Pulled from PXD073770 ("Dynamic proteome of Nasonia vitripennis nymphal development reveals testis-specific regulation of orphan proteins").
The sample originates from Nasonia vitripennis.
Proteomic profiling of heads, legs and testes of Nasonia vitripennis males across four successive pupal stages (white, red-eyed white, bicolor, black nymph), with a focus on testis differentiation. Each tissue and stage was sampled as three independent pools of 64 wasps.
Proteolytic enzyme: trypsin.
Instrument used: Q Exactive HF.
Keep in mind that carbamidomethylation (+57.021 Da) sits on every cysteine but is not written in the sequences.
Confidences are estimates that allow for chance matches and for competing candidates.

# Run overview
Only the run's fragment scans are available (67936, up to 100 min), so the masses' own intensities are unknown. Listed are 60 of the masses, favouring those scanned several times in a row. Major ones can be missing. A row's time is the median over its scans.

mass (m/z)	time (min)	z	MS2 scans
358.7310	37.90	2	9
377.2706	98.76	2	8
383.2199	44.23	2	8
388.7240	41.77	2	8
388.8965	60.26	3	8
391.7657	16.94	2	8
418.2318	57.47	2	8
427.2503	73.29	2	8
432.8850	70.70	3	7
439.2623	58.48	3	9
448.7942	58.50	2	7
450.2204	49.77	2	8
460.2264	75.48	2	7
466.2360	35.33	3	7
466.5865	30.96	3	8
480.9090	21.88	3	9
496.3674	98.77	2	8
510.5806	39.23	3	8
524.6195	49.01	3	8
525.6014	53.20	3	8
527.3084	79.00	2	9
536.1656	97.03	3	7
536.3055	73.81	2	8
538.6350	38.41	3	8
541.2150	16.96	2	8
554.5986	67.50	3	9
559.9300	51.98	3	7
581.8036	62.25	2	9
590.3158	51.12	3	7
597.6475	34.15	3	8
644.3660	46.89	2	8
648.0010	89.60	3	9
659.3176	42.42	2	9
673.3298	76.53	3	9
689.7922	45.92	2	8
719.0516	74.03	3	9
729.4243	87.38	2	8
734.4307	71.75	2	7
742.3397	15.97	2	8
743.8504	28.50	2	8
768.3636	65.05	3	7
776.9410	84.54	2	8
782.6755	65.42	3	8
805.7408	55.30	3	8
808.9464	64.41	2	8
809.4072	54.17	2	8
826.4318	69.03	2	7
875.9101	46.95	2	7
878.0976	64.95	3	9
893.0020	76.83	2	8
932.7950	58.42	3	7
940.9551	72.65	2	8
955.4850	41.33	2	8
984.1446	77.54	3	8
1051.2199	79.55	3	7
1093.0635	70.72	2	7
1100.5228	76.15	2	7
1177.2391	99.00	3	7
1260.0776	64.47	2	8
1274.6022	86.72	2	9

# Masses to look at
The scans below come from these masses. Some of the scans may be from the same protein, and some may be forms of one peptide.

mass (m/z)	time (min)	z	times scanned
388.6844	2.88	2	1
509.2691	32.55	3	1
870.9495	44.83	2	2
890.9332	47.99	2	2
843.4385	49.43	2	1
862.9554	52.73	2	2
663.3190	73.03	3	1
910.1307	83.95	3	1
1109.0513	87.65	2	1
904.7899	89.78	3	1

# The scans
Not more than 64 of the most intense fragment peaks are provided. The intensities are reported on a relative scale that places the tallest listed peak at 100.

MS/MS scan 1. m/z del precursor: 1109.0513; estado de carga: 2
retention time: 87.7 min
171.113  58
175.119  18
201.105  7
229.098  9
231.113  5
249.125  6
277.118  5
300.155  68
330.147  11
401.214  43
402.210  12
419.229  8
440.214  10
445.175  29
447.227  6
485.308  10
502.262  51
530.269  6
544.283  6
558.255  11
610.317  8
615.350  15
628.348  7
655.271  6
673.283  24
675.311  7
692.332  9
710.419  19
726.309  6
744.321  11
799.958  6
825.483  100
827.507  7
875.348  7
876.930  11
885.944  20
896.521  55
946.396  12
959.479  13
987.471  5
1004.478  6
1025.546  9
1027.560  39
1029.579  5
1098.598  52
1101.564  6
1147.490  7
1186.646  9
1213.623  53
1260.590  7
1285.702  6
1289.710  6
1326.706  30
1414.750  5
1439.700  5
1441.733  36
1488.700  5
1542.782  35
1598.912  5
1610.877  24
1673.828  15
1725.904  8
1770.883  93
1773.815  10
Explained peaks:
y1: 175.119
y3: 401.214
y4: 502.262
y5: 615.350
y7: 825.483
y8: 896.521
y9: 1027.560
y10: 1098.598
y11: 1213.623
y12: 1326.706
y13: 1441.733
y14: 1542.782
y15: 1673.828
y16: 1770.883
y16++: 885.944
y17++: 959.479
b2: 171.113
b3: 300.155
b4: 447.227
b5: 544.283
b6: 675.311
b9: 1004.478
y6-H2O: 710.419
y16-H2O++: 876.930
a4: 419.229
EF-CO internal: 249.125
EF internal: 277.118
PMT internal: 330.147
PMTD internal: 445.175
PMTDL internal: 558.255
PMTDLD internal: 673.283
Peptide call: GIEFPMTDLDAMAPIITPER
Confidence: secure
Source protein: TOM1-like protein 2 (A0A7M7G7Z7)

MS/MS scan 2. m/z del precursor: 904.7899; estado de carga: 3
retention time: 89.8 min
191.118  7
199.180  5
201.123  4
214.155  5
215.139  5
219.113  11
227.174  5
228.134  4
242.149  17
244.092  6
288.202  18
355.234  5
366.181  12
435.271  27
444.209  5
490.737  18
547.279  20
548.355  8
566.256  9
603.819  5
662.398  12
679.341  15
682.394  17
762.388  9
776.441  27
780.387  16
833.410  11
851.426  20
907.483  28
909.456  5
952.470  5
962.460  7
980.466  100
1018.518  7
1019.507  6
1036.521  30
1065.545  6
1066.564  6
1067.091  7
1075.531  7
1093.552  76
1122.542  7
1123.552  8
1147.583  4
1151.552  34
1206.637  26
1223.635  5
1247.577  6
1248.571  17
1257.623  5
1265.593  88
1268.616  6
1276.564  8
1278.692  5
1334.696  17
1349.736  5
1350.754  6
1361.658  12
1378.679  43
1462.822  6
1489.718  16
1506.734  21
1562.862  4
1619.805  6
Explained peaks:
y2: 288.202
y3: 435.271
y4: 548.355
y5: 662.398
y6: 776.441
y7: 907.483
y8: 1036.521
y9: 1151.552
y10: 1265.593
y11: 1378.679
y12: 1506.734
y13: 1619.805
b4++: 219.113
b5: 566.256
b6: 679.341
b7: 780.387
b8: 851.426
b9: 980.466
b9++: 490.737
b10: 1093.552
b10++: 547.279
b11: 1206.637
b11++: 603.819
b12: 1334.696
y8-H2O: 1018.518
y10-H2O: 1247.577
y10-NH3: 1248.571
y11-NH3: 1361.658
y12-NH3: 1489.718
y18-NH3++: 1065.545
b8-H2O: 833.410
b9-H2O: 962.460
b10-H2O: 1075.531
a9: 952.470
LL-CO internal: 199.180
LQ-CO internal: 214.155
LT internal: 215.139
LL internal: 227.174
IN internal: 228.134
LQ internal: 242.149
LLQ internal: 355.234
Peptide call: LAHDELTAELLQINDEMNNLFLR
Confidence: secure
Source protein: TOM1-like protein 2 (A0A7M7G7Z7)

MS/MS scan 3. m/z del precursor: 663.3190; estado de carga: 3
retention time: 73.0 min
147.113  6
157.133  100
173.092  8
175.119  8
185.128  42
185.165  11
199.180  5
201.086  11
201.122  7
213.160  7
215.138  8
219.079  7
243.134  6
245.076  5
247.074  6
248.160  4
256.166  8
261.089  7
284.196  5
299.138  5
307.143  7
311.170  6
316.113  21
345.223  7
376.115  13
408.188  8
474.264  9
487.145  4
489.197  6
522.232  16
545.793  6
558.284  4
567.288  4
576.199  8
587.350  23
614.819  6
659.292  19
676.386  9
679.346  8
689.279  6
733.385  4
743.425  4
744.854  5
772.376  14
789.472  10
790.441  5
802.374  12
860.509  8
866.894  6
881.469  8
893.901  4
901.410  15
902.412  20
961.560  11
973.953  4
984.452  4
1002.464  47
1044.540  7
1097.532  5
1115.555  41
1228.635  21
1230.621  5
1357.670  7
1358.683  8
Explained peaks:
y1: 147.113
y2: 307.143
y3: 408.188
y4: 522.232
y5: 659.292
y6: 772.376
y7: 901.410
y8: 1002.464
y9: 1115.555
y9++: 558.284
y10: 1228.635
y10++: 614.819
y11: 1357.670
y11++: 679.346
y12++: 744.854
y13++: 802.374
y14++: 866.894
y15++: 902.412
b2: 185.128
b3: 256.166
y8-H2O: 984.452
y9-H2O: 1097.532
y15-NH3++: 893.901
a2: 157.133
AE-CO internal: 173.092
AE internal: 201.086
LT internal: 215.138
DM-CO internal: 219.079
EL internal: 243.134
ED internal: 245.076
DM internal: 247.074
ME internal: 261.089
AED internal: 316.113
EDM internal: 376.115
DMEL internal: 489.197
y11 isotope: 1358.683
Peptide call: AIAEDMELLTELHNTCK
Confidence: secure
Source protein: TOM1-like protein 2 (A0A7M7G7Z7)
Likely also present: FAM[+15.9949]TALSDILTK, 2+, precursor 663.85. Ions: y2 248.160, y6 676.386, y7 789.472, y8 860.509, y9 961.560

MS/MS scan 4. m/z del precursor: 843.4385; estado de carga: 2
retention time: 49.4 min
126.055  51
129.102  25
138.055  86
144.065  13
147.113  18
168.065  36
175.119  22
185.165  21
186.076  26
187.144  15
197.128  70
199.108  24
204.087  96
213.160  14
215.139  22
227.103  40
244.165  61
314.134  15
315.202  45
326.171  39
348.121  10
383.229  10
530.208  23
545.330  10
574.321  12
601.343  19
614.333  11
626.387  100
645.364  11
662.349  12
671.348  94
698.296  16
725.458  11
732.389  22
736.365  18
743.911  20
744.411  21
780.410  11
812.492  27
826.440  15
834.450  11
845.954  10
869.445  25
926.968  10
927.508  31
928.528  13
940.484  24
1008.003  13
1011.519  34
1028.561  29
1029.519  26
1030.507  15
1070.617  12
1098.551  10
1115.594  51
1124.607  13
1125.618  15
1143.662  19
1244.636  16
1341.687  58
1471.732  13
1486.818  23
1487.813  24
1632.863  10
Explained peaks:
y1: 147.113
y5: 574.321
y6: 645.364
y7: 732.389
y8: 869.445
y9: 940.484
y10: 1011.519
y11: 1124.607
y14: 1471.732
y14++: 736.365
b2: 213.160
y1-H2O: 129.102
a2: 185.165
y11 isotope: 1125.618
Peptide call: VLSEMLAAHSAGLQEK selected as M+2
Confidence: probable
Source protein: TOM1-like protein 2 (A0A7M7G7Z7)
Likely also present: LTEPESTDSVPTIAPK, 2+, precursor 842.94. Ions: b2 215.139, y2 244.165, y3 315.202, y6 626.387, y7 725.458, y8 812.492, y10 1028.561, y11 1115.594, y12 1244.636, y13 1341.687

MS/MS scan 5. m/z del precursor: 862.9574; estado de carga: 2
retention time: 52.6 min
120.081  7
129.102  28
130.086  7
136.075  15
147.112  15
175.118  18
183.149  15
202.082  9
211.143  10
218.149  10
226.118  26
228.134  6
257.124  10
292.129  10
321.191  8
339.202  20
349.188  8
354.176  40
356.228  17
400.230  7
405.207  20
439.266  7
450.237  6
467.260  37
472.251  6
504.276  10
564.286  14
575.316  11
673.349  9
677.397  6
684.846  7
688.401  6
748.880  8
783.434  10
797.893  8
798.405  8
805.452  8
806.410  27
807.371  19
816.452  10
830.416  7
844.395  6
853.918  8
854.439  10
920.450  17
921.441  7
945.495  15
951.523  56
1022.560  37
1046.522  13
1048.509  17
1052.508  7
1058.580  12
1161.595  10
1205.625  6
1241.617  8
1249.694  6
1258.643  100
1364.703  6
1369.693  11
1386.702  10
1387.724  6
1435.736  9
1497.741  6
Explained peaks:
y1: 147.112
y2: 218.149
y3: 349.188
y5: 564.286
y7: 807.371
y8: 920.450
y9: 1048.509
y10: 1161.595
y11: 1258.643
y12: 1386.702
y14++: 806.410
b2: 211.143
b3: 339.202
b4: 467.260
b6: 677.397
b7: 805.452
y1-H2O: 129.102
y1-NH3: 130.086
y11-NH3: 1241.617
y12-H2O++: 684.846
y13-NH3: 1497.741
y13-H2O++: 748.880
y14-NH3++: 797.893
b3-H2O: 321.191
b4-NH3: 450.237
a2: 183.149
a4: 439.266
precursor-NH3++: 854.439
PQ internal: 226.118
LN internal: 228.134
QQ internal: 257.124
PQQ internal: 354.176
Peptide call: LPQQPIQLNESQMAK
Confidence: secure
Source protein: TOM1-like protein 2 (A0A7M7G7Z7)
Likely also present: SNTGSAM[+15.9949]LEQLAVTER, 2+, precursor 861.92. Ions: y1 175.118, b2 202.082, y3 405.207, y4 504.276, y5 575.316, y6 688.401, y7 816.452, y8 945.495, y9 1058.580, y10 1205.625

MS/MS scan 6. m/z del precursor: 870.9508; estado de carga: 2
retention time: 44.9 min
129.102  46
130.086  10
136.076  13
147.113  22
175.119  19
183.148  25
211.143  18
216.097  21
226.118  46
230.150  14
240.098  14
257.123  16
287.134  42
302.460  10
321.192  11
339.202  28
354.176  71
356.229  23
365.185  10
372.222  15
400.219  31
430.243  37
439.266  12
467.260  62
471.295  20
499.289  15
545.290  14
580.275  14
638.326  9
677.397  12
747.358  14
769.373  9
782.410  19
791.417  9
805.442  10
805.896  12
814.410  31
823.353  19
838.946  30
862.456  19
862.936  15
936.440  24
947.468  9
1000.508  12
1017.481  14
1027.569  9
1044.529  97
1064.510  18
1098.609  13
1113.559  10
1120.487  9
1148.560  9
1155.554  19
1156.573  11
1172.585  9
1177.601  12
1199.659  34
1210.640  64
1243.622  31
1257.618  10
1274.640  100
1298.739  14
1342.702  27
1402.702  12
Against scan 5, this peptide measures about 15.99 Da heavier. Recurring here: scan 5's b2, b3, b4, b6, b7 and y1. Shifted by that mass: that scan's y3 to 365.185, y5 to 580.275, y7 to 823.353, y8 to 936.440, y9 to 1064.510.
Explained peaks:
y1: 147.113
y3: 365.185
y5: 580.275
y7: 823.353
y8: 936.440
y9: 1064.510
y10: 1177.601
y11: 1274.640
y12: 1402.702
y14++: 814.410
b2: 211.143
b3: 339.202
b4: 467.260
b6: 677.397
b7: 805.442
y1-H2O: 129.102
y1-NH3: 130.086
y9-CH4SO: 1000.508
y11-CH4SO: 1210.640
y11-NH3: 1257.618
y14-CH4SO++: 782.410
y14-NH3++: 805.896
b3-H2O: 321.192
a2: 183.148
a4: 439.266
precursor-CH4SO++: 838.946
PQQ internal: 354.176
Peptide call: LPQQPIQLNESQM[+15.9949]AK
Confidence: secure
Source protein: TOM1-like protein 2 (A0A7M7G7Z7)
Likely also present: SGAAIVAQPSISNANVDK, 2+, precursor 871.46. Ions: b3 216.097, b4 287.134, b5 400.219, b6 499.289, y7 747.358, y10 1044.529, y11 1172.585, y12 1243.622, y13 1342.702

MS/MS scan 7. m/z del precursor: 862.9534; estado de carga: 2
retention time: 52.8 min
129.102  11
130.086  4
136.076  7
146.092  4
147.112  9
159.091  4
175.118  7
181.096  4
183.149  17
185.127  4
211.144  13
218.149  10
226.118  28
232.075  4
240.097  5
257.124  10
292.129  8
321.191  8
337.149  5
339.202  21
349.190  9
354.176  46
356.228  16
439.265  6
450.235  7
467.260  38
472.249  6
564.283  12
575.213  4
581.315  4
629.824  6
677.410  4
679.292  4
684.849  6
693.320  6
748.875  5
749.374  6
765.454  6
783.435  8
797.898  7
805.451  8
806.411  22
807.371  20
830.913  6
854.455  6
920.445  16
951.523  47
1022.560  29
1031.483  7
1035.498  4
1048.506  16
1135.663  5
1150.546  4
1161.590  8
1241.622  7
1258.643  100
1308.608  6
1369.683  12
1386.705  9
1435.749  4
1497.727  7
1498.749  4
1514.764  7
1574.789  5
The same precursor as scan 5 and at about the same time. Recurring here: that scan's y5, y7, y8, y9, y10, y11, y12 and y14++.
Explained peaks:
y1: 147.112
y2: 218.149
y3: 349.190
y5: 564.283
y6: 693.320
y7: 807.371
y8: 920.445
y9: 1048.506
y10: 1161.590
y11: 1258.643
y11++: 629.824
y12: 1386.705
y13: 1514.764
y14++: 806.411
b2: 211.144
b3: 339.202
b4: 467.260
b7: 805.451
y1-H2O: 129.102
y1-NH3: 130.086
y9-NH3: 1031.483
y11-NH3: 1241.622
y12-NH3: 1369.683
y12-H2O++: 684.849
y13-NH3: 1497.727
y13-H2O++: 748.875
y13-NH3++: 749.374
y14-NH3++: 797.898
b3-H2O: 321.191
b4-NH3: 450.235
a2: 183.149
a4: 439.265
PQ internal: 226.118
QQ internal: 257.124
PQQ internal: 354.176
Peptide call: LPQQPIQLNESQMAK
Confidence: secure
Source protein: TOM1-like protein 2 (A0A7M7G7Z7)

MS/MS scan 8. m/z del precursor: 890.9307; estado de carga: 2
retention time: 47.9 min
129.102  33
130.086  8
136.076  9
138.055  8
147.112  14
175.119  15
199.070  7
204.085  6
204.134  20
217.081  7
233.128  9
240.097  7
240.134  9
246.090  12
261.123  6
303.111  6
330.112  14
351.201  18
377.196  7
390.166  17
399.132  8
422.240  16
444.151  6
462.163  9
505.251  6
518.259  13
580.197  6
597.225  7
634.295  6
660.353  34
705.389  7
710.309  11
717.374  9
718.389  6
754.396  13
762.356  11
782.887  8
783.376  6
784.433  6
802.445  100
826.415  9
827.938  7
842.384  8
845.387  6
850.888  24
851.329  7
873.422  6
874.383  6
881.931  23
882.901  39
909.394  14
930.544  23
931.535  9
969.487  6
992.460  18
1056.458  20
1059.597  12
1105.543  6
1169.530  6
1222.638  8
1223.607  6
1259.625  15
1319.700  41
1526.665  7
Explained peaks:
y1: 147.112
y2: 204.134
y3: 351.201
y4: 422.240
y7: 705.389
y8: 802.445
y9: 930.544
y10: 1059.597
y11: 1222.638
y12: 1319.700
y12++: 660.353
y13++: 717.374
y14++: 782.887
y15++: 826.415
b2: 217.081
b4: 462.163
b7: 851.329
y1-H2O: 129.102
y1-NH3: 130.086
y8-H2O: 784.433
b2-H2O: 199.070
b3-H2O: 330.112
b4-H2O: 444.151
precursor-H2O++: 881.931
PY-CO internal: 233.128
MN internal: 246.090
PY internal: 261.123
PYE internal: 390.166
PYEK internal: 518.259
immonium Y: 136.076
Peptide call: ESMNPYEKPPSVAFGK
Confidence: secure
Source protein: Sodium/potassium-transporting ATPase subunit beta-2 (100120574, A0A7M7G5J6)

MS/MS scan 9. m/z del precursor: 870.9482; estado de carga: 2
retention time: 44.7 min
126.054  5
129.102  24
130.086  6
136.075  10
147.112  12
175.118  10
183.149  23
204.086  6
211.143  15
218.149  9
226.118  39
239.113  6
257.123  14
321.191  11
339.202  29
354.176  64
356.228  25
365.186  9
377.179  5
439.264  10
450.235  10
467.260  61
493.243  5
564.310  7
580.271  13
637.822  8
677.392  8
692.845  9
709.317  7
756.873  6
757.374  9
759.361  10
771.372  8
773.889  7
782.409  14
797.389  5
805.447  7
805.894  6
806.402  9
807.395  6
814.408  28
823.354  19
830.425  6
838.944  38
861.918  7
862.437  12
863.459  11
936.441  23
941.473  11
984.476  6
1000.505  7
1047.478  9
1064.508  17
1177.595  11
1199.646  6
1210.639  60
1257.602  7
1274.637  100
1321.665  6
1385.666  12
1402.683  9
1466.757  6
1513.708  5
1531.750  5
Same precursor as scan 6 and at about the same time. The peaks in common include scan 6's y5, y7, y8, y9, y10, y11, y12 and y14++.
Explained peaks:
y1: 147.112
y2: 218.149
y3: 365.186
y4: 493.243
y5: 580.271
y6: 709.317
y7: 823.354
y8: 936.441
y9: 1064.508
y10: 1177.595
y11: 1274.637
y11++: 637.822
y12: 1402.683
y14++: 814.408
b2: 211.143
b3: 339.202
b4: 467.260
b5: 564.310
b6: 677.392
b7: 805.447
y1-H2O: 129.102
y1-NH3: 130.086
y7-CH4SO: 759.361
y9-CH4SO: 1000.505
y9-NH3: 1047.478
y11-CH4SO: 1210.639
y11-NH3: 1257.602
y12-NH3: 1385.666
y12-H2O++: 692.845
y13-CH4SO: 1466.757
y13-NH3: 1513.708
y13-H2O++: 756.873
y13-NH3++: 757.374
y14-CH4SO++: 782.409
y14-NH3++: 805.894
b3-H2O: 321.191
b4-NH3: 450.235
a2: 183.149
a4: 439.264
precursor-CH4SO++: 838.944
precursor-NH3++: 862.437
PQ internal: 226.118
QQ internal: 257.123
PQQ internal: 354.176
y14-NH3++ isotope: 806.402
Peptide call: LPQQPIQLNESQM[+15.9949]AK
Confidence: secure
Source protein: TOM1-like protein 2 (A0A7M7G7Z7)

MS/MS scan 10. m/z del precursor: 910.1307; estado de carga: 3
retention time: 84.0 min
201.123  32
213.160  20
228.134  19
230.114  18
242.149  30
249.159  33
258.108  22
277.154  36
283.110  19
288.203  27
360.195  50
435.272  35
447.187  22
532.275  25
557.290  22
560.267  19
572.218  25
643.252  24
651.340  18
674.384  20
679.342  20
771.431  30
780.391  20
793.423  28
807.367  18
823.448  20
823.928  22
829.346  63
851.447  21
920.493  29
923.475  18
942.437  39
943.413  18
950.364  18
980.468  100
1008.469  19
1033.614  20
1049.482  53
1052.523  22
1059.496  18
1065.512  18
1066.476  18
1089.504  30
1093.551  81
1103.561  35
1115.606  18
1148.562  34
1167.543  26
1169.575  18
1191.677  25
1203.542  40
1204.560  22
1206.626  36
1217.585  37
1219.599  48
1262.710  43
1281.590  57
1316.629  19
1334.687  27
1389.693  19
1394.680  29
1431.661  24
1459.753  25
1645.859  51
Relative to scan 2, this peptide measures about 16.02 Da heavier. Recurring here: scan 2's b6, b7, b9, b10, b11, b12, y2 and y3. Moved by the same mass: scan 2's y8 to 1052.523, y10 to 1281.590, y11 to 1394.680.
Explained peaks:
y2: 288.203
y3: 435.272
y7: 923.475
y8: 1052.523
y9: 1167.543
y10: 1281.590
y11: 1394.680
b6: 679.342
b7: 780.391
b9: 980.468
b10: 1093.551
b11: 1206.626
b12: 1334.687
y10-CH4SO: 1217.585
Peptide call: LAHDELTAELLQINDEM[+15.9949]NNLFLR
Confidence: probable
Source protein: TOM1-like protein 2 (A0A7M7G7Z7)

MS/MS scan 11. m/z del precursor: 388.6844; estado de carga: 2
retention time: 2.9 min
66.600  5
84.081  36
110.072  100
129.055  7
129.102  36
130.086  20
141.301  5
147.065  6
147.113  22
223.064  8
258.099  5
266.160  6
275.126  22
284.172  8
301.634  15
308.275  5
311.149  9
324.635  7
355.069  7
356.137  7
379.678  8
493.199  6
Explained peaks: no assignments
Peptide call: not identified

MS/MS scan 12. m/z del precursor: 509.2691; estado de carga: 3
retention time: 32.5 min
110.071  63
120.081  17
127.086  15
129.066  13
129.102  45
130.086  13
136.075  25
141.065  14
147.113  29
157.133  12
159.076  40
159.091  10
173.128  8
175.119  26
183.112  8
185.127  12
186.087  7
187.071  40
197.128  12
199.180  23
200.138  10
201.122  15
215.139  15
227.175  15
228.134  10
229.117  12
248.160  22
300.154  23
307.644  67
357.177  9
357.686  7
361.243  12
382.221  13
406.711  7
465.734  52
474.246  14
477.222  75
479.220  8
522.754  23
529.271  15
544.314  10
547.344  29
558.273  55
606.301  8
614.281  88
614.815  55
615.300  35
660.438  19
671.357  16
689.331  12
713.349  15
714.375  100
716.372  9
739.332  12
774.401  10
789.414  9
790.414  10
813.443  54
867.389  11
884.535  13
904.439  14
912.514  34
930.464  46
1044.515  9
Explained peaks:
y1: 175.119
y4: 477.222
y5: 614.281
y5++: 307.644
y6: 713.349
y6++: 357.177
y7++: 406.711
b6: 714.375
b7: 813.443
b8: 912.514
b2-NH3++: 127.086
immonium H: 110.071
Peptide call: LRSELDVVHGNMR
Confidence: probable
Source protein: TOM1-like protein 2 (A0A7M7G7Z7)
Likely also present: AGEAHTTAQLSVITK, 3+, precursor 509.61. Ions: b2 129.066, y1 147.113, y2 248.160, y3 361.243, y5 547.344, b8 739.332, b9 867.389

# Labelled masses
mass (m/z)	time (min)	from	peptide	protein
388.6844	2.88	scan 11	unassigned	-
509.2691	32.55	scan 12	LRSELDVVHGNMR	TOM1-like protein 2 (A0A7M7G7Z7)
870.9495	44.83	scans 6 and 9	LPQQPIQLNESQM[+15.9949]AK	TOM1-like protein 2 (A0A7M7G7Z7)
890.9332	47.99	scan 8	ESMNPYEKPPSVAFGK	Sodium/potassium-transporting ATPase subunit beta-2 (A0A7M7G5J6)
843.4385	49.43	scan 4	VLSEMLAAHSAGLQEK selected as M+2	TOM1-like protein 2 (A0A7M7G7Z7)
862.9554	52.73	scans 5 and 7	LPQQPIQLNESQMAK	TOM1-like protein 2 (A0A7M7G7Z7)
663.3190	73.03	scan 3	AIAEDMELLTELHNTCK	TOM1-like protein 2 (A0A7M7G7Z7)
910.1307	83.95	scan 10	LAHDELTAELLQINDEM[+15.9949]NNLFLR	TOM1-like protein 2 (A0A7M7G7Z7)
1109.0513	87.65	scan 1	GIEFPMTDLDAMAPIITPER	TOM1-like protein 2 (A0A7M7G7Z7)
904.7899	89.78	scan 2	LAHDELTAELLQINDEMNNLFLR	TOM1-like protein 2 (A0A7M7G7Z7)

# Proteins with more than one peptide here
- Scans 1, 2, 3, 4, 5, 6, 7, 9, 10 and 12: 6 peptides of TOM1-like protein 2 (A0A7M7G7Z7). These scans cover residues 152-171, 223-266, 271-287 and 300-322 of its 517 residues.